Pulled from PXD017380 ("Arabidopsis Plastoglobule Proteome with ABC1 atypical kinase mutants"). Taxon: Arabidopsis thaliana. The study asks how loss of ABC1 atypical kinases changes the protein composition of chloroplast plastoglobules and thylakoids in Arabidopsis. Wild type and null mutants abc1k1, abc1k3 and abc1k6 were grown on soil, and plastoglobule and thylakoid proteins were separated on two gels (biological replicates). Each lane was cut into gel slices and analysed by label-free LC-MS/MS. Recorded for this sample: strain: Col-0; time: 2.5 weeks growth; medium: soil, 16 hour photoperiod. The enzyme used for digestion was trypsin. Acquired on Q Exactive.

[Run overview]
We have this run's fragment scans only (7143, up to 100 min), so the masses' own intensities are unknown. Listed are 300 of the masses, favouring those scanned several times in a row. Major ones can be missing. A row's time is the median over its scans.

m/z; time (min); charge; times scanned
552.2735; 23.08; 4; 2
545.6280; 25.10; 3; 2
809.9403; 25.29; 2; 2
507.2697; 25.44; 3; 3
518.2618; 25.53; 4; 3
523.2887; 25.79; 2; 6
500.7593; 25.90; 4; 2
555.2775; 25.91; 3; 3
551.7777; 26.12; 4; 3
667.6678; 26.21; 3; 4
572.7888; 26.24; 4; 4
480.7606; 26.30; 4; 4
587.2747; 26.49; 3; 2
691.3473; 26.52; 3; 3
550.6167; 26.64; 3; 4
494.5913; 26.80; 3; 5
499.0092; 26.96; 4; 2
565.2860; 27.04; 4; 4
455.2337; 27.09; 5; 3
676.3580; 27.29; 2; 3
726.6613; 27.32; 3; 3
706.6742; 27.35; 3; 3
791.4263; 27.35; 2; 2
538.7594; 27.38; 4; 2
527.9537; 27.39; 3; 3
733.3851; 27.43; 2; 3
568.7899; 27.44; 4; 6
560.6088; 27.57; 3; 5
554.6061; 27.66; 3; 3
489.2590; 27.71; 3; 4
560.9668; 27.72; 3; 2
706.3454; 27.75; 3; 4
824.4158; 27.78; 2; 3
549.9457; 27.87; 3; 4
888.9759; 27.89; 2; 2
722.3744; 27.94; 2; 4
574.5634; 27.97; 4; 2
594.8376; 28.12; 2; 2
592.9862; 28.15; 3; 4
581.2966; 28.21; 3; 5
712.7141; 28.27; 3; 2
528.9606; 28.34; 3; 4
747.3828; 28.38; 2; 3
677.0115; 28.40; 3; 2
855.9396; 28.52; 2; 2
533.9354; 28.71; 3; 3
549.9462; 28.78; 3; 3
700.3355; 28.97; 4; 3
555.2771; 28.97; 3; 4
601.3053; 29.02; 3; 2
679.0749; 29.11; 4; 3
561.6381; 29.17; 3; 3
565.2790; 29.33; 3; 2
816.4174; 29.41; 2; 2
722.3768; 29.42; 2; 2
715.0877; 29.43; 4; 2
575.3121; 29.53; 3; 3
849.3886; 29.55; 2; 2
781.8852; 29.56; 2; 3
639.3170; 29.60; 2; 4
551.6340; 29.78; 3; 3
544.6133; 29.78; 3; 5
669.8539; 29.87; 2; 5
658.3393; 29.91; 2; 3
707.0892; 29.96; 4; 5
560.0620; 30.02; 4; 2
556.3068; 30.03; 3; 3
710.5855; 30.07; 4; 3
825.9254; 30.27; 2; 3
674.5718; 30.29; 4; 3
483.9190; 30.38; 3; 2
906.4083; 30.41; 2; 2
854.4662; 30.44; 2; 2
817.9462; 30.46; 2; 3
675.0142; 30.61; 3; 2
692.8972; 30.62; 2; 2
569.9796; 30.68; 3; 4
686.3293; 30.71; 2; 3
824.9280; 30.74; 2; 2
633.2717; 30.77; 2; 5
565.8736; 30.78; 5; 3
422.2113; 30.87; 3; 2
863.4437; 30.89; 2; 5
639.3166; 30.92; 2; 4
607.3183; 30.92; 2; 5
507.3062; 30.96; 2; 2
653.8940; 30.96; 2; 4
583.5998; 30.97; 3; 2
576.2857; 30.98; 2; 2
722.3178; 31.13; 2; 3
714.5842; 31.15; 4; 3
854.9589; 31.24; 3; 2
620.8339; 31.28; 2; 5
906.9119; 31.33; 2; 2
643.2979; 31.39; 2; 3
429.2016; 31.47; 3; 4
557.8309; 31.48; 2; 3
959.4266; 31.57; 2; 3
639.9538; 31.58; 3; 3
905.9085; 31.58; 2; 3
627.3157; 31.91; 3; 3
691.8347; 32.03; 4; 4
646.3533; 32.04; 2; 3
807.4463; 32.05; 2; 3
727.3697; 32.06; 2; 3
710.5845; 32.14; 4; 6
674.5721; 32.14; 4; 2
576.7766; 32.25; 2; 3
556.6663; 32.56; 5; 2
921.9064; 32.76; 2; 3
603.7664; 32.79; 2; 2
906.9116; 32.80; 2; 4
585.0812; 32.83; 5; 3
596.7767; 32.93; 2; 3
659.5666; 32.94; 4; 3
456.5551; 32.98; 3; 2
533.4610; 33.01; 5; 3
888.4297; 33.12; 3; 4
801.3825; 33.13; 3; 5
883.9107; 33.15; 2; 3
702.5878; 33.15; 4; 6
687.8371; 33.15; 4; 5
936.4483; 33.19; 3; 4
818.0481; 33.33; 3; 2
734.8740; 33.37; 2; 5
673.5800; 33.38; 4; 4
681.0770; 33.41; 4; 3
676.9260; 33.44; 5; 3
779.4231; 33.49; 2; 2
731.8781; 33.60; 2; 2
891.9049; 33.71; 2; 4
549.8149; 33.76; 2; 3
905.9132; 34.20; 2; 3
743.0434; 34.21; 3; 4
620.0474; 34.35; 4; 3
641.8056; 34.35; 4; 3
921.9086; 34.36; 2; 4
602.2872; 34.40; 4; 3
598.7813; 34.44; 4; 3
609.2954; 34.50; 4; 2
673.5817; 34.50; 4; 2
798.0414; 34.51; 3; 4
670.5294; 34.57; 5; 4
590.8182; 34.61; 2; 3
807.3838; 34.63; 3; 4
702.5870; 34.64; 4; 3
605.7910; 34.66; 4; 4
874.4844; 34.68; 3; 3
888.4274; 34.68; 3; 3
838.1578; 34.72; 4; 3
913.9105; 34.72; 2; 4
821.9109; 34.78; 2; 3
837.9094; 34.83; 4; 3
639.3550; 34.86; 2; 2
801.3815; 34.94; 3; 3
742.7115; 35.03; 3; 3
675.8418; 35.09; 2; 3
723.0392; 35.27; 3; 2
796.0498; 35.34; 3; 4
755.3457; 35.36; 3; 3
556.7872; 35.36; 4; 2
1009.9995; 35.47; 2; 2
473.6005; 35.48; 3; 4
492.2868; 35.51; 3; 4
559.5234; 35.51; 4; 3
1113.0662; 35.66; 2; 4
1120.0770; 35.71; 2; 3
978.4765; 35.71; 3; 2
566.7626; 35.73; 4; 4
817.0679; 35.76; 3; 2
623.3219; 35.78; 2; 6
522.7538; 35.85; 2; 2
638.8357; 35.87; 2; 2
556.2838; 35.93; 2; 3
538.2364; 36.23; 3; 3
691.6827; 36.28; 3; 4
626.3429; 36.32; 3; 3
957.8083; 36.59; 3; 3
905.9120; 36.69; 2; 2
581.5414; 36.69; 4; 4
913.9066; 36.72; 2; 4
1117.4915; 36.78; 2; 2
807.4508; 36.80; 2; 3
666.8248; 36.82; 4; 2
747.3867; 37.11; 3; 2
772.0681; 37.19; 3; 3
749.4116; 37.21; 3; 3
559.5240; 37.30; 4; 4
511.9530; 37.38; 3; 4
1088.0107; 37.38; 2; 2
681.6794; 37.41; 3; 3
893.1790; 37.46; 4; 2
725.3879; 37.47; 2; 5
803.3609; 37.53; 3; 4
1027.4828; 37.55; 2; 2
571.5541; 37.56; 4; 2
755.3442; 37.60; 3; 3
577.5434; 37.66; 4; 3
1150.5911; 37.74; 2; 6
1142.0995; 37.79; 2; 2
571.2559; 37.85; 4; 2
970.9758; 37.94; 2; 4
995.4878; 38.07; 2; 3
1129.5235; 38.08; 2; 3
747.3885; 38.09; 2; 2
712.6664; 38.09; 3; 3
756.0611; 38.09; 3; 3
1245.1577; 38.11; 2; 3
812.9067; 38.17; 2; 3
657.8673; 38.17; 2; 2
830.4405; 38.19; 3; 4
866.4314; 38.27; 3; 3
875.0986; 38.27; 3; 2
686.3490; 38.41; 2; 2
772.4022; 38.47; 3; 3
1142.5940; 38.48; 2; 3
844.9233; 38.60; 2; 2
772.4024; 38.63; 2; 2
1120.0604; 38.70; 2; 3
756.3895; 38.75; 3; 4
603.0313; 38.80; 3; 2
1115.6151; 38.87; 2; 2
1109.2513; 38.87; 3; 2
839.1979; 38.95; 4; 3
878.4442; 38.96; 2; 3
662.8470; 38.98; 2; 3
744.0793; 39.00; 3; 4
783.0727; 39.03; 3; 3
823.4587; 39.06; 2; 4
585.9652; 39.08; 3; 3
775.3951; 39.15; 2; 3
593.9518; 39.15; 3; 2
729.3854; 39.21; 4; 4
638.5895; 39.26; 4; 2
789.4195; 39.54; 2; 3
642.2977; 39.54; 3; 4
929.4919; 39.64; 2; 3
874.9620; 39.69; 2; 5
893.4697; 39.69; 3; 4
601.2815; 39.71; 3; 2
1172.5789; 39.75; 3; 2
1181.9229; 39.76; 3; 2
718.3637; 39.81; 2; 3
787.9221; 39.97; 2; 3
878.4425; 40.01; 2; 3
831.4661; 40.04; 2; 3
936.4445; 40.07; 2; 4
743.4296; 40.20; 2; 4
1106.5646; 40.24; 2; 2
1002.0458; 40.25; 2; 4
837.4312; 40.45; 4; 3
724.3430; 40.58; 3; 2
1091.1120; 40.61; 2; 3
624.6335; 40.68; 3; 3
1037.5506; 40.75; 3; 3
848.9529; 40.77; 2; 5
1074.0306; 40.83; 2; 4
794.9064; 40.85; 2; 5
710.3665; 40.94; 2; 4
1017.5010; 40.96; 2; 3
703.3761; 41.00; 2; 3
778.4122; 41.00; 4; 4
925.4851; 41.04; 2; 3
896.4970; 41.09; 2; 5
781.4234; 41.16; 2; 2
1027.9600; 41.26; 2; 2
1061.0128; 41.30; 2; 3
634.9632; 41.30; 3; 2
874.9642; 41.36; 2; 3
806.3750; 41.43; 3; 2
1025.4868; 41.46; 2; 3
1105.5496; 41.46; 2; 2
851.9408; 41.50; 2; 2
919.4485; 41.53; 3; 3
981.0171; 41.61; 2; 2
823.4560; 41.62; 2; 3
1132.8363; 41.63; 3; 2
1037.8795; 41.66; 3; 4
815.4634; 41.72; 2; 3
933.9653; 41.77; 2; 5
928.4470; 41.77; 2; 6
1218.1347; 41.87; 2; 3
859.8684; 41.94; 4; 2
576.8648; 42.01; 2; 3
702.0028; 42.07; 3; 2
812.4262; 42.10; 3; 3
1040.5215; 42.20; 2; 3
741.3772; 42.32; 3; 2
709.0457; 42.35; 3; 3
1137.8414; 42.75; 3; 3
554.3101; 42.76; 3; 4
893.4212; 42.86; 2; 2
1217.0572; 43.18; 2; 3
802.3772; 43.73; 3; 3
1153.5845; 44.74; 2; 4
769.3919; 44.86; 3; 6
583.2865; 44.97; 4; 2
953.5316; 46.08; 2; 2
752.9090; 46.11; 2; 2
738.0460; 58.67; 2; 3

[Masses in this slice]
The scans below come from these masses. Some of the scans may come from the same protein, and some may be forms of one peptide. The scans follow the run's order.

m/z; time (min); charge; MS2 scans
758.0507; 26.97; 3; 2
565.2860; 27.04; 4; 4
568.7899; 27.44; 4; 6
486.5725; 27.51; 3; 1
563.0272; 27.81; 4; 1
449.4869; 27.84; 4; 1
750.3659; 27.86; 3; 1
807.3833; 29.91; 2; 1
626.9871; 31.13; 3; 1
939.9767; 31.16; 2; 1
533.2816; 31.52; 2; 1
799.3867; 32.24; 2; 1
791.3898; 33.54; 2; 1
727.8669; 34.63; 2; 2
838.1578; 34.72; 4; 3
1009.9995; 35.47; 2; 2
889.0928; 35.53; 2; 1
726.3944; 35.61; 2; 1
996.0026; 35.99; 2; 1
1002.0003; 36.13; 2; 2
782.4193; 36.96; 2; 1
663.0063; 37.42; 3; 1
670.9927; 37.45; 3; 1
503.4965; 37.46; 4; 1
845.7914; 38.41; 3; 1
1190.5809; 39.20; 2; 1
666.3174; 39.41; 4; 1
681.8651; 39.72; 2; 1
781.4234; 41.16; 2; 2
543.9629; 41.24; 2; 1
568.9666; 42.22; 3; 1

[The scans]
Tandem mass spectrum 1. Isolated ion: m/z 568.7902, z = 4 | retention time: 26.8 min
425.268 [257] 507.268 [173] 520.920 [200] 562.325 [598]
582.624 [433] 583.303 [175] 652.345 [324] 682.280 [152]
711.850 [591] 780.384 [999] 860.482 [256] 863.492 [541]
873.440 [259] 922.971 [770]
Peak identities:
| m/z | ion |
|---|---|
| 425.268 | y3 +LHR |
| 562.325 | y4 +H |
| 863.492 | y7 +STI |
| 711.850 | y11^2 |
| 780.384 | y12^2 +H |
| 873.440 | y14^2 +SV |
| 582.624 | y14^3 |
| 922.971 | y15^2 +V |
First choice: AGADIVSVHC[Carbamidomethyl]E[Methyl]QQSTIHLHR
Match confidence: doubtful, 35%

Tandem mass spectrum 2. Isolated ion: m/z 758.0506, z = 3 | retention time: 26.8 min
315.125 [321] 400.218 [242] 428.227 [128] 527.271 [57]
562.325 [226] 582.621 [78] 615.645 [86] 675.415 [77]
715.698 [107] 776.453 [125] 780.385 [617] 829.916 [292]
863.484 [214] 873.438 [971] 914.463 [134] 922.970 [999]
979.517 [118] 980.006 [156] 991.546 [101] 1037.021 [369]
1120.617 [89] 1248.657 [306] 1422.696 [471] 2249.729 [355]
Peak identities:
| m/z | ion |
|---|---|
| 562.325 | y4 |
| 675.415 | y5 +I |
| 776.453 | y6 +T |
| 863.484 | y7 +S |
| 991.546 | y8 +Q |
| 1248.657 | y10 +EQ |
| 1422.696 | y11 +C[Propionamide] |
| 780.385 | y12^2 +H |
| 829.916 | y13^2 +V |
| 873.438 | y14^2 +S |
| 922.970 | y15^2 +V |
| 979.517 | y16^2 +I |
| 1037.021 | y17^2 +D |
| 315.125 | b4 |
| 914.463 | y15-NH3^2 |
First choice: AGADIVSVHC[Propionamide]EQQSTIHLHR
Match confidence: fairly confident, 90%

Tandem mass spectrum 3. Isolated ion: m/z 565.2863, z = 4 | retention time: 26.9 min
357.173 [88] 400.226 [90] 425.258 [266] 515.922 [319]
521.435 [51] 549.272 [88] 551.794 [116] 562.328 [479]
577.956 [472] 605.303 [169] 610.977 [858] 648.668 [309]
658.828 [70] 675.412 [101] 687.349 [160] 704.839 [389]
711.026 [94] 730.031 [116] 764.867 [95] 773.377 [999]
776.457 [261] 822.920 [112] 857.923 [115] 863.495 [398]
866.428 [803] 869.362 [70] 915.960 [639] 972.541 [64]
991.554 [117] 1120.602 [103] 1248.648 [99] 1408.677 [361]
Compared with scan 2, this peptide measures about 14.01 Da lighter. Shared peaks include scan 2's y4, y5, y6, y7, y8 and y10. Shifted by that mass, divided by the ion's charge: that scan's y11 to 1408.677, y12^2 to 773.377, y13^2 to 822.920, y14^2 to 866.428, y15^2 to 915.960.
Peak identities:
| m/z | ion |
|---|---|
| 425.258 | y3 +LHR |
| 562.328 | y4 +H |
| 675.412 | y5 +I |
| 776.457 | y6 +T |
| 863.495 | y7 +S |
| 991.554 | y8 +Q |
| 1248.648 | y10 +EQ |
| 1408.677 | y11 +C[Carbamidomethyl] |
| 704.839 | y11^2 |
| 773.377 | y12^2 +H |
| 515.922 | y12^3 |
| 822.920 | y13^2 +V |
| 866.428 | y14^2 +S |
| 577.956 | y14^3 |
| 915.960 | y15^2 +V |
| 610.977 | y15^3 |
| 648.668 | y16^3 +I |
| 551.794 | y9-NH3^2 |
| 764.867 | y12-NH3^2 |
| 857.923 | y14-NH3^2 |
First choice: AGADIVSVHC[Carbamidomethyl]EQQSTIHLHR
Match confidence: confident, 99%

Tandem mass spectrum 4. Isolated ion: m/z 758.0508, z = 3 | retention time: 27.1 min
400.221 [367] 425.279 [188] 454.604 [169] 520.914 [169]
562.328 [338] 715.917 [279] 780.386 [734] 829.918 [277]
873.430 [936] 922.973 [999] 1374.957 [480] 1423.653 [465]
Peak identities:
| m/z | ion |
|---|---|
| 562.328 | y4 |
| 780.386 | y12^2 |
| 829.918 | y13^2 +V |
| 873.430 | y14^2 +S |
| 922.973 | y15^2 +V |
First choice: AGADIVSVHC[Carbamidomethyl]E[Methyl]QQSTIHLHR
Match confidence: doubtful, 35%

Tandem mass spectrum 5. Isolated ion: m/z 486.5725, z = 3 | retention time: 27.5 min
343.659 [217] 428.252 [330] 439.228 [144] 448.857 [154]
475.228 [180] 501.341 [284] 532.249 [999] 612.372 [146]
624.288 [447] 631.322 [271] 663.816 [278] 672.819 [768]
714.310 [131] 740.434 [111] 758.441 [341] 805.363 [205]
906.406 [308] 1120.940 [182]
Peak identities:
| m/z | ion |
|---|---|
| 475.228 | y5 |
| 532.249 | y6 +G |
| 631.322 | y7 +V |
| 805.363 | y8 +C[Propionamide] |
| 906.406 | y9 +T |
| 624.288 | y12^2 +GFH |
| 672.819 | y13^2 +P |
| 663.816 | y13-H2O^2 |
| 714.310 | internal-PGFHTC[Propionamide] |
First choice: LPGFHTC[Propionamide]VGGGGER
Match confidence: fairly confident, 90%

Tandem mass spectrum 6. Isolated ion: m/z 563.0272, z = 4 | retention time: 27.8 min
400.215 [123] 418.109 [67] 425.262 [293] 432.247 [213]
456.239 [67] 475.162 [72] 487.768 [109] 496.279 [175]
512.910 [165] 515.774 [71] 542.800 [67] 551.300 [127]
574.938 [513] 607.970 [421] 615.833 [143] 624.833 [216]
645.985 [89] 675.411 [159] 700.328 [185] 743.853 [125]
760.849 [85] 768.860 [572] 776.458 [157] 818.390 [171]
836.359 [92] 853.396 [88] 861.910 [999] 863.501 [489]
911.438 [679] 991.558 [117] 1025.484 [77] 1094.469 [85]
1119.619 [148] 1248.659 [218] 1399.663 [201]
Against scan 3, the neutral mass is about 9.04 Da lighter. Recurring here: that scan's y3, y5, y6, y7, y8 and y10. Moved by the same mass, divided by the ion's charge: scan 3's y11 to 1399.663, y11^2 to 700.328, y12^2 to 768.860, y12^3 to 512.910, y13^2 to 818.390.
Peak identities:
| m/z | ion |
|---|---|
| 425.262 | y3 +LHR |
| 675.411 | y5 +IH |
| 776.458 | y6 +T |
| 863.501 | y7 +S |
| 432.247 | y7^2 |
| 991.558 | y8 +Q |
| 496.279 | y8^2 |
| 1119.619 | y9 +Q |
| 1248.659 | y10 +E |
| 624.833 | y10^2 |
| 1399.663 | y11 +C[Trioxidation] |
| 700.328 | y11^2 |
| 768.860 | y12^2 +H |
| 512.910 | y12^3 |
| 818.390 | y13^2 +V |
| 861.910 | y14^2 +S |
| 574.938 | y14^3 |
| 911.438 | y15^2 +V |
| 607.970 | y15^3 |
| 1025.484 | y17^2 +DI |
| 487.768 | y8-NH3^2 |
| 551.300 | y9-H2O^2 |
| 615.833 | y10-H2O^2 |
| 853.396 | y14-NH3^2 |
| 418.109 | internal-HC[Trioxidation]E |
| 475.162 | internal-SVHC[Trioxidation] |
First choice: AGADIVSVHC[Trioxidation]EQQSTIHLHR
Match confidence: fairly confident, 90%

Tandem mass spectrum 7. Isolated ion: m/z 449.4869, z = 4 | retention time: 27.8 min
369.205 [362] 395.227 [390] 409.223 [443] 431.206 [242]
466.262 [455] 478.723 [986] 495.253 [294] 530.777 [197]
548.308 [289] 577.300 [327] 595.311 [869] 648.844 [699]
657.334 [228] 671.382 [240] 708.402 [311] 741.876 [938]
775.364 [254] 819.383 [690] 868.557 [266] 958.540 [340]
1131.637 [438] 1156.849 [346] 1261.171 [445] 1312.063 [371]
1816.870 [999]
Peak identities:
| m/z | ion |
|---|---|
| 395.227 | y3 +TFK |
| 466.262 | y4 +A |
| 595.311 | y5 +E |
| 708.402 | y6 +I |
| 958.540 | y8 +HI |
| 548.308 | y9^2 +H |
| 648.844 | y11^2 +NS |
| 741.876 | y13^2 +GE |
| 577.300 | y5-H2O |
| 819.383 | b8-H2O |
| 478.723 | b9-H2O^2 |
First choice: QLAGENSHHIIEATFK
Match confidence: confident, 99%

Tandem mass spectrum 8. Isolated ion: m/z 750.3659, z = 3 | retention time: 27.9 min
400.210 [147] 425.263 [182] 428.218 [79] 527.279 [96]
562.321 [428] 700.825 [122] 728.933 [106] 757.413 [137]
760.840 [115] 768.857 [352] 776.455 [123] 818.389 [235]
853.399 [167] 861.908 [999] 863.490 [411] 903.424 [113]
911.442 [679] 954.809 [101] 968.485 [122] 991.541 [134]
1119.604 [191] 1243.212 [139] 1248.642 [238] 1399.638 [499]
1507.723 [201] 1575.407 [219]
The same neutral mass as scan 6, at another charge and at about the same time. The peaks in common include scan 6's y8, y9, y10, y11, y12^2, y13^2, y14^2 and y15^2.
Peak identities:
| m/z | ion |
|---|---|
| 425.263 | y3 +LHR |
| 562.321 | y4 +H |
| 776.455 | y6 +TI |
| 863.490 | y7 +S |
| 991.541 | y8 +Q |
| 1119.604 | y9 +Q |
| 1248.642 | y10 +E |
| 1399.638 | y11 +C[Trioxidation] |
| 768.857 | y12^2 +H |
| 818.389 | y13^2 +V |
| 861.908 | y14^2 +S |
| 911.442 | y15^2 +V |
| 428.218 | b5 |
| 527.279 | b6 +V |
| 853.399 | y14-NH3^2 |
First choice: AGADIVSVHC[Trioxidation]EQQSTIHLHR
Match confidence: fairly confident, 90%

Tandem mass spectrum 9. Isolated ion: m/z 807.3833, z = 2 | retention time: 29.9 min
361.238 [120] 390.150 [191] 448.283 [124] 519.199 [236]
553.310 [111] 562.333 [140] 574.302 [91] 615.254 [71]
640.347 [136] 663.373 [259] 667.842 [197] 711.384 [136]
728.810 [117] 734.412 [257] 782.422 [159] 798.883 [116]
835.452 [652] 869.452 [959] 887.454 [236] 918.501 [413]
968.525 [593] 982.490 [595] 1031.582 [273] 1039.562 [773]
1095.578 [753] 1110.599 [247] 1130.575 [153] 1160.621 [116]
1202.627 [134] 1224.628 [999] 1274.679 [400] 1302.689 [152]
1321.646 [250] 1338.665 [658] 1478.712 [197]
Peak identities:
| m/z | ion |
|---|---|
| 361.238 | y3 +LTK |
| 448.283 | y4 +S |
| 562.333 | y5 +N |
| 663.373 | y6 +T |
| 734.412 | y7 +A |
| 835.452 | y8 +T |
| 982.490 | y9 +M[Oxidation] |
| 1095.578 | y10 +L |
| 1224.628 | y11 +E |
| 1338.665 | y12 +N |
| 390.150 | b3 +M[Oxidation]QN |
| 519.199 | b4 +E |
| 918.501 | y9-CH4SO |
| 1031.582 | y10-CH4SO |
| 1160.621 | y11-CH4SO |
| 1321.646 | y12-NH3 |
| 615.254 | b5-NH3 |
| 798.883 | prec-NH3^2 |
First choice: M[Oxidation]QNELM[Oxidation]TATNSLTK
Match confidence: confident, 99%

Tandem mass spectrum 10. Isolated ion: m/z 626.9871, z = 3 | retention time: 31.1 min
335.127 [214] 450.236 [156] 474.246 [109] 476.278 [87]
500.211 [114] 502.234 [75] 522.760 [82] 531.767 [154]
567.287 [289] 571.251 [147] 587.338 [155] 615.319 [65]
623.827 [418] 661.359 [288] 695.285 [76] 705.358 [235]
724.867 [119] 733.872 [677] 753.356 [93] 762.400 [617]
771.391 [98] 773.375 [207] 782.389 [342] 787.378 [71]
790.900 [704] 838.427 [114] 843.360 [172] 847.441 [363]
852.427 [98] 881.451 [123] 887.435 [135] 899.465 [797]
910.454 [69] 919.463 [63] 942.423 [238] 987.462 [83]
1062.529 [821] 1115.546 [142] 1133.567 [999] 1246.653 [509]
Peak identities:
| m/z | ion |
|---|---|
| 476.278 | y4 |
| 661.359 | y6 +GQ |
| 762.400 | y7 +T |
| 899.465 | y8 +H |
| 450.236 | y8^2 |
| 1062.529 | y9 +Y |
| 531.767 | y9^2 |
| 1133.567 | y10 +A |
| 567.287 | y10^2 |
| 1246.653 | y11 +L |
| 623.827 | y11^2 |
| 705.358 | y12^2 +Y |
| 733.872 | y13^2 +G |
| 790.900 | y14^2 +N |
| 847.441 | y15^2 +L |
| 881.451 | y8-H2O |
| 522.760 | y9-H2O^2 |
| 1115.546 | y10-H2O |
| 615.319 | y11-NH3^2 |
| 724.867 | y13-H2O^2 |
| 782.389 | y14-NH3^2 |
| 838.427 | y15-H2O^2 |
First choice: ANLNGYLAYHTGQSLEK
Match confidence: confident, 99%

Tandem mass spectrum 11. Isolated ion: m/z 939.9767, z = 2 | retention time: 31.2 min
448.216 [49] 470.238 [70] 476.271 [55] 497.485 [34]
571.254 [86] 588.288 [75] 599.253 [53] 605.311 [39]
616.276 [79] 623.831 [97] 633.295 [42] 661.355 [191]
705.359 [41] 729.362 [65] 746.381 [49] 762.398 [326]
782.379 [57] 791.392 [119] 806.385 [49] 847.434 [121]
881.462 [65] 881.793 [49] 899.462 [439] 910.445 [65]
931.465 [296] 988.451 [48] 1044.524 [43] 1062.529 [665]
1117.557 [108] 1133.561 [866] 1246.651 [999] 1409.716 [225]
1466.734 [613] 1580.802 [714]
The same neutral mass as scan 10, at another charge and at about the same time. The peaks in common include that scan's y7, y8, y9, y10, y11, y11^2, y12^2 and y15^2.
Peak identities:
| m/z | ion |
|---|---|
| 476.271 | y4 |
| 661.355 | y6 +GQ |
| 762.398 | y7 +T |
| 899.462 | y8 +H |
| 1062.529 | y9 +Y |
| 1133.561 | y10 +A |
| 1246.651 | y11 +L |
| 623.831 | y11^2 |
| 1409.716 | y12 +Y |
| 705.359 | y12^2 |
| 1466.734 | y13 +G |
| 847.434 | y15^2 +LN |
| 470.238 | b5 |
| 633.295 | b6 +Y |
| 746.381 | b7 +L |
| 1117.557 | b10 +AYH |
| 881.462 | y8-H2O |
| 1044.524 | y9-H2O |
| 782.379 | y14-NH3^2 |
| 616.276 | b6-NH3 |
| 729.362 | b7-NH3 |
| 605.311 | a6 |
| 931.465 | prec-NH3^2 |
First choice: ANLNGYLAYHTGQSLEK
Match confidence: confident, 99%

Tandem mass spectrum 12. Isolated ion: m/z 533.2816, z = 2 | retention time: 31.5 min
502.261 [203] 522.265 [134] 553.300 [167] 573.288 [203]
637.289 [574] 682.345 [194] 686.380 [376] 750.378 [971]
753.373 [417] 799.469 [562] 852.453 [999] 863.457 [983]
Peak identities:
| m/z | ion |
|---|---|
| 522.265 | y4 |
| 637.289 | y5 +D |
| 750.378 | y6 +L |
| 863.457 | y7 +L |
| 573.288 | y5-CH4SO |
First choice: TTLLDM[Oxidation]VEK
Match confidence: confident, 99%

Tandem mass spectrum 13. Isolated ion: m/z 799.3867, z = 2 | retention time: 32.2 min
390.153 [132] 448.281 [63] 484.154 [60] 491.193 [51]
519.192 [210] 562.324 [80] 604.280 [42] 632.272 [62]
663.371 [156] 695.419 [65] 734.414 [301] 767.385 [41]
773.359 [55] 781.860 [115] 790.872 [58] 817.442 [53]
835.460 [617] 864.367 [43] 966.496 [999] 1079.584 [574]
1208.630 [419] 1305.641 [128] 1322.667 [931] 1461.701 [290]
Compared with scan 9, this peptide measures about 15.99 Da lighter. The peaks in common include that scan's b4, y4, y5, y6, y7 and y8. Shifted by that mass: that scan's y9 to 966.496, y10 to 1079.584, y11 to 1208.630, y12 to 1322.667.
Peak identities:
| m/z | ion |
|---|---|
| 448.281 | y4 |
| 562.324 | y5 +N |
| 663.371 | y6 +T |
| 734.414 | y7 +A |
| 835.460 | y8 +T |
| 966.496 | y9 +M |
| 1079.584 | y10 +L |
| 1208.630 | y11 +E |
| 1322.667 | y12 +N |
| 519.192 | b4 |
| 632.272 | b5 +L |
| 864.367 | b7 +MT |
| 817.442 | y8-H2O |
| 1305.641 | y12-NH3 |
| 491.193 | a4 |
| 604.280 | a5 |
| 767.385 | prec-CH4SO^2 |
| 790.872 | prec-NH3^2 |
First choice: M[Oxidation]QNELMTATNSLTK
Match confidence: confident, 99%

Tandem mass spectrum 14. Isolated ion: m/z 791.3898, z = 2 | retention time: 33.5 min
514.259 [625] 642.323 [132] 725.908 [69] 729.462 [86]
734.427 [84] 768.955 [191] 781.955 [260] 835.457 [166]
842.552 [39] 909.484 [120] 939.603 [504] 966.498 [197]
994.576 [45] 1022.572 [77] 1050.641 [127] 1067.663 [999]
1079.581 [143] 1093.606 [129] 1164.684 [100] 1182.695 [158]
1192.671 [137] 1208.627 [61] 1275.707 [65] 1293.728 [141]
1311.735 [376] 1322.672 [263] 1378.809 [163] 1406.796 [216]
Compared with scan 13, the neutral mass is about 15.99 Da lighter. Shared peaks include scan 13's y8, y9, y10, y11 and y12.
Peak identities:
| m/z | ion |
|---|---|
| 835.457 | y8 |
| 966.498 | y9 +M |
| 1079.581 | y10 +L |
| 1208.627 | y11 +E |
| 1322.672 | y12 +N |
First choice: MQNELMTATNSLTK
Match confidence: fairly confident, 90%
Likely co-fragmented peptide: IREDQPLGIAVTLR (2+, m/z 790.97): b5 642.323, y7 729.462, y8 842.552, b8 909.484, y9 939.603, b9 1022.572, y10 1067.663, b10 1093.606, y11 1182.695, b11 1192.671, b12 1293.728, y12 1311.735

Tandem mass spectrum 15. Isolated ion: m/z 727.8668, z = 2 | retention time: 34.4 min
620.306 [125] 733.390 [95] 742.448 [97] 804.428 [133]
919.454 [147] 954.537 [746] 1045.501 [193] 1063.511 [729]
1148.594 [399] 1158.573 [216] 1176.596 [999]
Peak identities:
| m/z | ion |
|---|---|
| 620.306 | b5 |
| 733.390 | b6 +L |
| 804.428 | b7 +A |
| 919.454 | b8 +D |
| 1063.511 | b10 +SG |
| 1176.596 | b11 +I |
| 1045.501 | b10-H2O |
| 1158.573 | b11-H2O |
| 1148.594 | a11 |
First choice: KAEQYLADSGIPY
Match confidence: confident, 99%

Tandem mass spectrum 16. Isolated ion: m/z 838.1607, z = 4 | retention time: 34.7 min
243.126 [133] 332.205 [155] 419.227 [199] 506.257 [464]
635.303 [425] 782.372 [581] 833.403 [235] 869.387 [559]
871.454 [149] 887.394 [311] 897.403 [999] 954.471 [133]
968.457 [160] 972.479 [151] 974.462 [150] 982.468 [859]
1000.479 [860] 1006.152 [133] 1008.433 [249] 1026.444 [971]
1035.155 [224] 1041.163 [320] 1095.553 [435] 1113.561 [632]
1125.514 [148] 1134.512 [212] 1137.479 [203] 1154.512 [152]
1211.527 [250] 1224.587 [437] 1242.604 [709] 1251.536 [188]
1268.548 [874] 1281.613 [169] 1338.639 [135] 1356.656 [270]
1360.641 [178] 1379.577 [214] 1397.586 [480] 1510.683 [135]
Peak identities: no assignments
First choice: not identified

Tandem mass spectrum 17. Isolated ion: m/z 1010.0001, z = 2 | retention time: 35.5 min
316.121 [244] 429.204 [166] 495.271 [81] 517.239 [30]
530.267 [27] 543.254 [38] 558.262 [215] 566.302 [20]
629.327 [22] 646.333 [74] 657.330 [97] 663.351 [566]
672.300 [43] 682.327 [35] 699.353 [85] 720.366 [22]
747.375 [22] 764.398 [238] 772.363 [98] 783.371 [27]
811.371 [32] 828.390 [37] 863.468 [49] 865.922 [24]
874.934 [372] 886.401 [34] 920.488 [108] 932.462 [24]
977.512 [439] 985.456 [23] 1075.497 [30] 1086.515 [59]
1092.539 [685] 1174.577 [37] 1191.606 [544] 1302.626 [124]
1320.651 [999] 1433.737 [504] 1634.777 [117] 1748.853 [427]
Peak identities:
| m/z | ion |
|---|---|
| 566.302 | y5 |
| 663.351 | y6 +P |
| 764.398 | y7 +T |
| 863.468 | y8 +V |
| 920.488 | y9 +G |
| 977.512 | y10 +G |
| 1092.539 | y11 +D |
| 1191.606 | y12 +V |
| 1320.651 | y13 +E |
| 1433.737 | y14 +I |
| 1748.853 | y16 +PW[Dioxidation] |
| 874.934 | y16^2 |
| 699.353 | b6 |
| 828.390 | b7 +E |
| 747.375 | y7-NH3 |
| 1174.577 | y12-NH3 |
| 1634.777 | y15-NH3 |
| 865.922 | y16-H2O^2 |
| 682.327 | b6-NH3 |
| 811.371 | b7-NH3 |
| 558.262 | internal-PW[Dioxidation]IE |
| 657.330 | internal-PW[Dioxidation]IEV |
First choice: GVNPW[Dioxidation]IEVDGGVTPANAYK
Match confidence: fairly confident, 90%

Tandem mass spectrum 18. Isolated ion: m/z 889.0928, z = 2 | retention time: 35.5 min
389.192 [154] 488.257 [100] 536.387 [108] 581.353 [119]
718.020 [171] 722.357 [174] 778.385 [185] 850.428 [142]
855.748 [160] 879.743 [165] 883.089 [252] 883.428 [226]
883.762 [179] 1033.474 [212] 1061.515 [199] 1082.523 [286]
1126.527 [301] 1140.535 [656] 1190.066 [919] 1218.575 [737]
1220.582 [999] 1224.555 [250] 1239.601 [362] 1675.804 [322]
Peak identities: no assignments
First choice: no confident match

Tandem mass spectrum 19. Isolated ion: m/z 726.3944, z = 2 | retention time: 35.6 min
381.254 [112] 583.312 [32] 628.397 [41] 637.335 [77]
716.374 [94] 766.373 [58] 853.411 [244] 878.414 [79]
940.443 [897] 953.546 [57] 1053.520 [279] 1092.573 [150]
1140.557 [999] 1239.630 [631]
Peak identities:
| m/z | ion |
|---|---|
| 637.335 | y5 |
| 766.373 | y6 +E |
| 853.411 | y7 +S |
| 940.443 | y8 +S |
| 1053.520 | y9 +I |
| 1140.557 | y10 +S |
| 1239.630 | y11 +V |
| 381.254 | b4-H2O |
First choice: VLVSISSETFVDR
Match confidence: confident, 99%

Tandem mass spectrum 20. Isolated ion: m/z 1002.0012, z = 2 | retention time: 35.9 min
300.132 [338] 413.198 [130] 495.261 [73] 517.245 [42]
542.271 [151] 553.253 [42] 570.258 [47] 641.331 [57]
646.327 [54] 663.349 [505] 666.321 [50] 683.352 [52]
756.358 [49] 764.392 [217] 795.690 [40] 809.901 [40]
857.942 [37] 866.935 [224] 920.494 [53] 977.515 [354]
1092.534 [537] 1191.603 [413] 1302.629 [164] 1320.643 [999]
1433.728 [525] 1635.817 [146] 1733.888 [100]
Against scan 17, the neutral mass is about 16.00 Da lighter. Shared peaks include scan 17's y6, y7, y9, y10, y11, y12, y13 and y14. Moved by the same mass, divided by the ion's charge: scan 17's b6 to 683.352, y16^2 to 866.935.
Peak identities:
| m/z | ion |
|---|---|
| 495.261 | y4 |
| 663.349 | y6 +PA |
| 764.392 | y7 +T |
| 920.494 | y9 +GV |
| 977.515 | y10 +G |
| 1092.534 | y11 +D |
| 1191.603 | y12 +V |
| 1320.643 | y13 +E |
| 1433.728 | y14 +I |
| 1635.817 | y15 +W[Oxidation] |
| 866.935 | y16^2 +P |
| 570.258 | b5 |
| 683.352 | b6 +I |
| 646.327 | y6-NH3 |
| 1302.629 | y13-H2O |
| 809.901 | y15-NH3^2 |
| 857.942 | y16-H2O^2 |
| 666.321 | b6-NH3 |
| 542.271 | a5 |
| 517.245 | internal-PANAY |
| 641.331 | internal-PW[Oxidation]IEV |
| 756.358 | internal-PW[Oxidation]IEVD |
First choice: GVNPW[Oxidation]IEVDGGVTPANAYK
Match confidence: leaning, 70%

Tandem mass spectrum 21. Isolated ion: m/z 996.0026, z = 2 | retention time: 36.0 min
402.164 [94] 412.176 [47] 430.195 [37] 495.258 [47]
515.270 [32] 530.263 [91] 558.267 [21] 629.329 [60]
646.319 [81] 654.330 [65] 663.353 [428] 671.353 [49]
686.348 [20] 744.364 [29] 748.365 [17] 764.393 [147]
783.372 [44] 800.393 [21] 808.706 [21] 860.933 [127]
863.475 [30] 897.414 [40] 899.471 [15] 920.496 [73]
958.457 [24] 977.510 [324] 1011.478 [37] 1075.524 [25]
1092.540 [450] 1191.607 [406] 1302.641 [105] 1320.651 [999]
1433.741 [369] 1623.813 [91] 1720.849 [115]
Compared with scan 17, the neutral mass is about 27.99 Da lighter. Shared peaks include that scan's y7, y8, y9, y10, y11, y12, y13 and y14. Shifted by that mass, divided by the ion's charge: that scan's b6 to 671.353, b7 to 800.393, y16 to 1720.849, y16^2 to 860.933.
Peak identities:
| m/z | ion |
|---|---|
| 495.258 | y4 |
| 663.353 | y6 +PA |
| 764.393 | y7 +T |
| 863.475 | y8 +V |
| 920.496 | y9 +G |
| 977.510 | y10 +G |
| 1092.540 | y11 +D |
| 1191.607 | y12 +V |
| 1320.651 | y13 +E |
| 1433.741 | y14 +I |
| 1623.813 | y15 +W[Trp->Kynurenin] |
| 1720.849 | y16 +P |
| 860.933 | y16^2 |
| 558.267 | b5 |
| 671.353 | b6 +I |
| 800.393 | b7 +E |
| 899.471 | b8 +V |
| 646.319 | y6-NH3 |
| 1075.524 | y11-NH3 |
| 1302.641 | y13-H2O |
| 654.330 | b6-NH3 |
| 783.372 | b7-NH3 |
| 530.263 | internal-PW[Trp->Kynurenin]IE |
| 629.329 | internal-PW[Trp->Kynurenin]IEV |
| 744.364 | internal-PW[Trp->Kynurenin]IEVD |
First choice: GVNPW[Trp->Kynurenin]IEVDGGVTPANAYK
Match confidence: fairly confident, 90%

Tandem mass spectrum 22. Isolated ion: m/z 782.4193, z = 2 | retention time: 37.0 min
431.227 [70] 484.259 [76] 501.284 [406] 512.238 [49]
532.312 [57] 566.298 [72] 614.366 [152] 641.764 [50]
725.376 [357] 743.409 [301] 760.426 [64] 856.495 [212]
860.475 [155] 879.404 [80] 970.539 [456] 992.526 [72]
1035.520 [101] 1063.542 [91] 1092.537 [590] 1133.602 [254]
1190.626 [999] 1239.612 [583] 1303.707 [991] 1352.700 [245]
Peak identities:
| m/z | ion |
|---|---|
| 501.284 | y4 |
| 614.366 | y5 +I |
| 743.409 | y6 +E |
| 856.495 | y7 +L |
| 970.539 | y8 +N |
| 1133.602 | y9 +Y |
| 1190.626 | y10 +G |
| 1303.707 | y11 +L |
| 431.227 | b4 |
| 1063.542 | b9 |
| 484.259 | y4-NH3 |
| 725.376 | y12-NH3^2 |
First choice: PYLGYNLEIPTQR
Match confidence: confident, 99%

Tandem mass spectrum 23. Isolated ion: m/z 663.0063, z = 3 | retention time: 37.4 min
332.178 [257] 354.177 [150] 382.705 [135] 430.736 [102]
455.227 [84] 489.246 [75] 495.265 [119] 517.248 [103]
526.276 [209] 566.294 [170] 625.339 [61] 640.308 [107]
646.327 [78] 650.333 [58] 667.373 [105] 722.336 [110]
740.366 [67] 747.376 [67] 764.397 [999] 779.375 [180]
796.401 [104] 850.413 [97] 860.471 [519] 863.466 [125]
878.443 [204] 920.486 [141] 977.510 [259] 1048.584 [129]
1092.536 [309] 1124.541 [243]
Relative to scan 21, the neutral mass is about 3.99 Da lighter. Recurring here: that scan's y7, y8, y9, y10 and y11. Shifted by that mass: that scan's b7 to 796.401.
Peak identities:
| m/z | ion |
|---|---|
| 566.294 | y5 |
| 332.178 | y6^2 +P |
| 764.397 | y7 +T |
| 382.705 | y7^2 |
| 863.466 | y8 +V |
| 920.486 | y9 +G |
| 977.510 | y10 +G |
| 1092.536 | y11 +D |
| 796.401 | b7 |
| 1124.541 | b11 |
| 646.327 | y6-NH3 |
| 747.376 | y7-NH3 |
| 650.333 | b6-NH3 |
| 779.375 | b7-NH3 |
| 878.443 | b8-NH3 |
| 354.177 | internal-PANA |
| 625.339 | internal-PWIEV |
| 740.366 | internal-PWIEVD |
First choice: GVNPWIEVDGGVTPANAYK
Match confidence: confident, 99%

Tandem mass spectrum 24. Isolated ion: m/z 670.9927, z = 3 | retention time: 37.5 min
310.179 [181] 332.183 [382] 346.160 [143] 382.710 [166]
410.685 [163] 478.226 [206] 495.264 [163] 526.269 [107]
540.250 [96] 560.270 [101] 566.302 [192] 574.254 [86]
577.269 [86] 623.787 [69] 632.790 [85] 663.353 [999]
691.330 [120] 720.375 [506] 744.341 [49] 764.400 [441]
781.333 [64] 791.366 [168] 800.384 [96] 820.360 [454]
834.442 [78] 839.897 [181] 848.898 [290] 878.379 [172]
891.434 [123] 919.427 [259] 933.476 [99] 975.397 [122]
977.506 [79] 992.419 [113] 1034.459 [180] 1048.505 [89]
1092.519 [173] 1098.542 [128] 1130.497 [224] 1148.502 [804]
Compared with scan 23, this peptide measures about 23.96 Da heavier. The peaks in common include that scan's y5, y6^2, y7, y7^2, y10 and y11. Moved by the same mass: that scan's b7 to 820.360, b11 to 1148.502.
Peak identities:
| m/z | ion |
|---|---|
| 310.179 | y2 +YK |
| 495.264 | y4 +NA |
| 566.302 | y5 +A |
| 663.353 | y6 +P |
| 332.183 | y6^2 |
| 764.400 | y7 +T |
| 382.710 | y7^2 |
| 977.506 | y10 +GGV |
| 1092.519 | y11 +D |
| 820.360 | b7 |
| 919.427 | b8 +V |
| 1034.459 | b9 +D |
| 1148.502 | b11 +GG |
| 478.226 | y4-NH3 |
| 1130.497 | b11-H2O |
| 891.434 | a8 |
First choice: GVNPWIEVDGGVTPANAYK plus an aluminium ion in place of three protons (+23.958 Da), site not determined
Match confidence: fairly confident, 90%

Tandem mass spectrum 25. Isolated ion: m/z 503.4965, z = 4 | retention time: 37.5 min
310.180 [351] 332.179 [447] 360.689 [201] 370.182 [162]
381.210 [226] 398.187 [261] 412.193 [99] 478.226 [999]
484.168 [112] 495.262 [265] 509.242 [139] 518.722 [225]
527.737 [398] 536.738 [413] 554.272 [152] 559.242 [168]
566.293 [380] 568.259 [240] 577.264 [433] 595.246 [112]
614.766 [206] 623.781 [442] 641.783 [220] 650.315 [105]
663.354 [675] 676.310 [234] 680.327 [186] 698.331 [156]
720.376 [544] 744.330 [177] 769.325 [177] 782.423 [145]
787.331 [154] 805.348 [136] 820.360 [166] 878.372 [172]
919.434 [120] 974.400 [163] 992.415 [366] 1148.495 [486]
Same neutral mass as scan 24, in a different charge state and at about the same time. The peaks in common include scan 24's b7, b8, b11, y2, y4, y5, y6 and y6^2.
Peak identities:
| m/z | ion |
|---|---|
| 310.180 | y2 +YK |
| 381.210 | y3 +A |
| 495.262 | y4 +N |
| 566.293 | y5 +A |
| 663.354 | y6 +P |
| 332.179 | y6^2 |
| 554.272 | b5 |
| 820.360 | b7 +IE[Cation:Al] |
| 919.434 | b8 +V |
| 1148.495 | b11 +DGG |
| 478.226 | y4-NH3 |
| 398.187 | internal-NPW |
First choice: GVNPWIEVDGGVTPANAYK with an aluminium ion in place of three protons (+23.958 Da) (unlocalised)
Match confidence: fairly confident, 90%

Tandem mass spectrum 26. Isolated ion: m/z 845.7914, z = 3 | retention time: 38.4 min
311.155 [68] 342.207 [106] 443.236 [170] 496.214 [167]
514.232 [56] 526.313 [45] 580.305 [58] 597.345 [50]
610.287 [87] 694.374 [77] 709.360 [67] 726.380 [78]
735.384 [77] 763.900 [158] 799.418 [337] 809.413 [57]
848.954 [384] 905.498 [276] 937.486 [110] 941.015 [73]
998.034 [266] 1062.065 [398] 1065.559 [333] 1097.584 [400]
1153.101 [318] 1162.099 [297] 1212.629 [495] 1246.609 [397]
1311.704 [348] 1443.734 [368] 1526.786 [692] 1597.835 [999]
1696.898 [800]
Peak identities:
| m/z | ion |
|---|---|
| 694.374 | y6 |
| 809.413 | y7 +D |
| 937.486 | y8 +K |
| 1065.559 | y10 +GA |
| 1212.629 | y11 +F |
| 1311.704 | y12 +V |
| 735.384 | y14^2 +SA |
| 1526.786 | y15 +G |
| 763.900 | y15^2 |
| 1597.835 | y16 +A |
| 799.418 | y16^2 |
| 1696.898 | y17 +V |
| 848.954 | y17^2 |
| 905.498 | y18^2 +L |
| 941.015 | y19^2 +A |
| 998.034 | y20^2 +N |
| 1062.065 | y22^2 +GA |
| 1097.584 | y23^2 +A |
| 1162.099 | y24^2 +E |
| 342.207 | b3 +VIE |
| 726.380 | b8 |
| 1153.101 | y24-H2O^2 |
| 709.360 | b8-NH3 |
First choice: VIEAGANALVAGSAVFGAKDYAEAIK
Match confidence: confident, 99%

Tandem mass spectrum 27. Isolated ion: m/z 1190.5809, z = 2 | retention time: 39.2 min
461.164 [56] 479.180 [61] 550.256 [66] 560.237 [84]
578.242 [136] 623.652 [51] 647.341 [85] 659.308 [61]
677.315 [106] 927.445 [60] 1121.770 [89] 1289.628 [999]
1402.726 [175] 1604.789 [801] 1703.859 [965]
Peak identities:
| m/z | ion |
|---|---|
| 647.341 | y6 |
| 1289.628 | y12 |
| 1402.726 | y13 +L |
| 1604.789 | y15 +SD |
| 1703.859 | y16 +V |
| 479.180 | b4 |
| 578.242 | b5 +V |
| 677.315 | b6 +V |
| 461.164 | b4-H2O |
| 560.237 | b5-H2O |
| 659.308 | b6-H2O |
| 550.256 | a5 |
First choice: EFSDVVVSDLPDESTLSNVAEK
Match confidence: fairly confident, 90%

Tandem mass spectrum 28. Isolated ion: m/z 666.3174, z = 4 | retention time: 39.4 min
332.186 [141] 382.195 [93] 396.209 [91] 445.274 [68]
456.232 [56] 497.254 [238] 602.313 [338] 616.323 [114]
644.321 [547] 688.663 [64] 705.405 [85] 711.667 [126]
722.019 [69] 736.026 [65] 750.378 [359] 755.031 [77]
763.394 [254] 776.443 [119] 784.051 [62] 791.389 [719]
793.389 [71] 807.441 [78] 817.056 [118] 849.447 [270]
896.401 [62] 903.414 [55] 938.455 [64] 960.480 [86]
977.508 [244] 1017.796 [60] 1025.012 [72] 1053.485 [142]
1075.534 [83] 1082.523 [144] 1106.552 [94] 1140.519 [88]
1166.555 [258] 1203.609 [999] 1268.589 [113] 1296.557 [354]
Peak identities:
| m/z | ion |
|---|---|
| 332.186 | y3 +GQK |
| 445.274 | y4 +I |
| 750.378 | y6 +DW[Trp->Kynurenin] |
| 849.447 | y7 +V |
| 977.508 | y8 +Q |
| 1106.552 | y9 +E |
| 1203.609 | y10 +P |
| 602.313 | y10^2 |
| 497.254 | b5 |
| 644.321 | b6 +F |
| 791.389 | b7 +F |
| 938.455 | b8 +F |
| 1053.485 | b9 +D |
| 1296.557 | b12 +DGA |
| 960.480 | y8-NH3 |
| 616.323 | a6 |
| 763.394 | a7 |
First choice: GGRPEFFFDDGAYPEQVDW[Trp->Kynurenin]IGQK
Match confidence: fairly confident, 85%

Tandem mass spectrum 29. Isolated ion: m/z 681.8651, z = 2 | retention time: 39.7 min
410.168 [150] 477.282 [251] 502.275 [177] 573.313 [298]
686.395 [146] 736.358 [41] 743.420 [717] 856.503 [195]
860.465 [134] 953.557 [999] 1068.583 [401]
Peak identities:
| m/z | ion |
|---|---|
| 502.275 | y4 |
| 573.313 | y5 +A |
| 686.395 | y6 +L |
| 743.420 | y7 +G |
| 856.503 | y8 +L |
| 953.557 | y9 +P |
| 477.282 | y9^2 |
| 1068.583 | y10 +D |
| 410.168 | b3 +FFD |
First choice: FFDPLGLAGK[Formyl]NR
Match confidence: fairly confident, 85%

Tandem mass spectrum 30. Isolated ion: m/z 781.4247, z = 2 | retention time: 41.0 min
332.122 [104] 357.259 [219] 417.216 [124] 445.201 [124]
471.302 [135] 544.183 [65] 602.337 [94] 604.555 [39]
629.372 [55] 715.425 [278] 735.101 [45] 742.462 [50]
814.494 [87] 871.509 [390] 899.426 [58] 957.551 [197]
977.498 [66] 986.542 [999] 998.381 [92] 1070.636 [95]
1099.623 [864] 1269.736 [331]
Peak identities:
| m/z | ion |
|---|---|
| 471.302 | y4 |
| 602.337 | y5 +M |
| 715.425 | y6 +I |
| 814.494 | y7 +V |
| 871.509 | y8 +G |
| 986.542 | y9 +D |
| 1099.623 | y10 +I |
| 1269.736 | y12 +GL |
| 332.122 | b3-H2O |
First choice: EYGLIDGVIMNPLK
Match confidence: confident, 99%

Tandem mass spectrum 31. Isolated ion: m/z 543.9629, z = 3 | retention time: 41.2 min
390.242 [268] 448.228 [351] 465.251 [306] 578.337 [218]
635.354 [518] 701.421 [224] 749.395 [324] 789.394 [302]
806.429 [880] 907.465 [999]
Peak identities:
| m/z | ion |
|---|---|
| 465.251 | y3 +QW[Trp->Kynurenin]K |
| 578.337 | y4 +L |
| 635.354 | y5 +G |
| 749.395 | y6 +N |
| 806.429 | y7 +G |
| 907.465 | y8 +T |
| 390.242 | b3 +LYL |
| 448.228 | y3-NH3 |
| 789.394 | y7-NH3 |
First choice: LYLFSVTGNGLQW[Trp->Kynurenin]K
Match confidence: fairly confident, 90%

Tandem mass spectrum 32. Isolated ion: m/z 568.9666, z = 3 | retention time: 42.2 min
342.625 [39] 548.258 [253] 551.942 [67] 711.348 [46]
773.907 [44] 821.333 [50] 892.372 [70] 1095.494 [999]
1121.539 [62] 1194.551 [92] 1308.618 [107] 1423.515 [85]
Peak identities: no assignments
First choice: no confident match

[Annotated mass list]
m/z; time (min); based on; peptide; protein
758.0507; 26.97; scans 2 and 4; AGADIVSVHC[Propionamide]EQQSTIHLHR; RPE
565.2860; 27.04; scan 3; AGADIVSVHC[Carbamidomethyl]EQQSTIHLHR; RPE
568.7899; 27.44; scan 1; AGADIVSVHC[Carbamidomethyl]E[Methyl]QQSTIHLHR (only a guess); RPE, if the peptide is right
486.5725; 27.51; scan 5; LPGFHTC[Propionamide]VGGGGER; MDAR5
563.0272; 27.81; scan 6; AGADIVSVHC[Trioxidation]EQQSTIHLHR; RPE
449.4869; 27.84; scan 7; QLAGENSHHIIEATFK; HISN5A
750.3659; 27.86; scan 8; AGADIVSVHC[Trioxidation]EQQSTIHLHR; RPE
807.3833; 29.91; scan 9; M[Oxidation]QNELM[Oxidation]TATNSLTK; Dimethylallyl, adenosine tRNA methylthiotransferase (Q8VY70)
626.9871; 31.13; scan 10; ANLNGYLAYHTGQSLEK; CLPP5
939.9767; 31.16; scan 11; ANLNGYLAYHTGQSLEK; CLPP5
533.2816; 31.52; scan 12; TTLLDM[Oxidation]VEK; Dimethylallyl, adenosine tRNA methylthiotransferase (Q8VY70)
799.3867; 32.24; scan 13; M[Oxidation]QNELMTATNSLTK; Dimethylallyl, adenosine tRNA methylthiotransferase (Q8VY70)
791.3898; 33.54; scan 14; MQNELMTATNSLTK; Dimethylallyl, adenosine tRNA methylthiotransferase (Q8VY70)
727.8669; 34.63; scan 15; KAEQYLADSGIPY; At2g37660
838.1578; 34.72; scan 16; not assigned; -
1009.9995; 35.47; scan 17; GVNPW[Dioxidation]IEVDGGVTPANAYK; RPE
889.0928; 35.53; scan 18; not assigned; -
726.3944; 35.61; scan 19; VLVSISSETFVDR; At2g41950/T6D20.26 (O23684)
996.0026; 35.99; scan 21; GVNPW[Trp->Kynurenin]IEVDGGVTPANAYK; RPE
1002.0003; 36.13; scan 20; GVNPW[Oxidation]IEVDGGVTPANAYK (uncertain); RPE, if the peptide is right
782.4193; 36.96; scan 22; PYLGYNLEIPTQR; HISN5A (or a close relative)
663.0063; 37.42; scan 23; GVNPWIEVDGGVTPANAYK; RPE
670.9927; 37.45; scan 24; GVNPWIEVDGGVTPANAYK + an aluminium ion in place of three protons (+23.958 Da) (site open); RPE
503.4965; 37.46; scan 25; GVNPWIEVDGGVTPANAYK, carrying an aluminium ion in place of three protons (+23.958 Da) at an undetermined site; RPE
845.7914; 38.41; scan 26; VIEAGANALVAGSAVFGAKDYAEAIK; RPE
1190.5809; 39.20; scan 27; EFSDVVVSDLPDESTLSNVAEK; At2g41950/T6D20.26 (O23684)
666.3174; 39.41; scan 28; GGRPEFFFDDGAYPEQVDW[Trp->Kynurenin]IGQK; At2g37660
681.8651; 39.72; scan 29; FFDPLGLAGK[Formyl]NR; Chlorophyll a-b binding protein, chloroplastic (A0A654EA44)
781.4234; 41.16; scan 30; EYGLIDGVIMNPLK; CLPP5
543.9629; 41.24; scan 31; LYLFSVTGNGLQW[Trp->Kynurenin]K; PPD4
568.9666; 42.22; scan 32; not assigned; -

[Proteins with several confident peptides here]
- Scans 2, 3, 6, 8, 17, 21, 23, 24, 25 and 26: 3 peptides of Ribulose-5-phosphate-3-epimerase, chloroplastic (RPE, Q9SAU2). These scans cover residues 137-156 and 224-268 of its 281 residues. Scans 1, 4 and 20 may belong here too.
- Scans 7 and 22: 2 peptides of Imidazoleglycerol-phosphate dehydratase 1, chloroplastic (HISN5A, P34047). These scans cover residues 185-197 and 225-240 of its 270 residues. 1 of the peptides could also come from a close relative.
- Scans 9, 12, 13 and 14: 2 peptides of Dimethylallyl, adenosine tRNA methylthiotransferase (At1g62780, Q8VY70). These scans cover residues 164-177 and 186-194 of its 237 residues.
- Scans 10, 11 and 30: 2 peptides of ATP-dependent Clp protease proteolytic subunit 5, chloroplastic (CLPP5, Q9S834). These scans cover residues 243-259 and 277-290 of its 298 residues.
- Scans 15 and 28: 2 peptides of Uncharacterized protein At2g37660, chloroplastic (At2g37660, O80934). These scans cover residues 164-186 and 229-241 of its 325 residues.
- Scans 19 and 27: 2 peptides of At2g41950/T6D20.26 (At2g41950, O23684). These scans cover residues 113-125 and 221-242 of its 266 residues.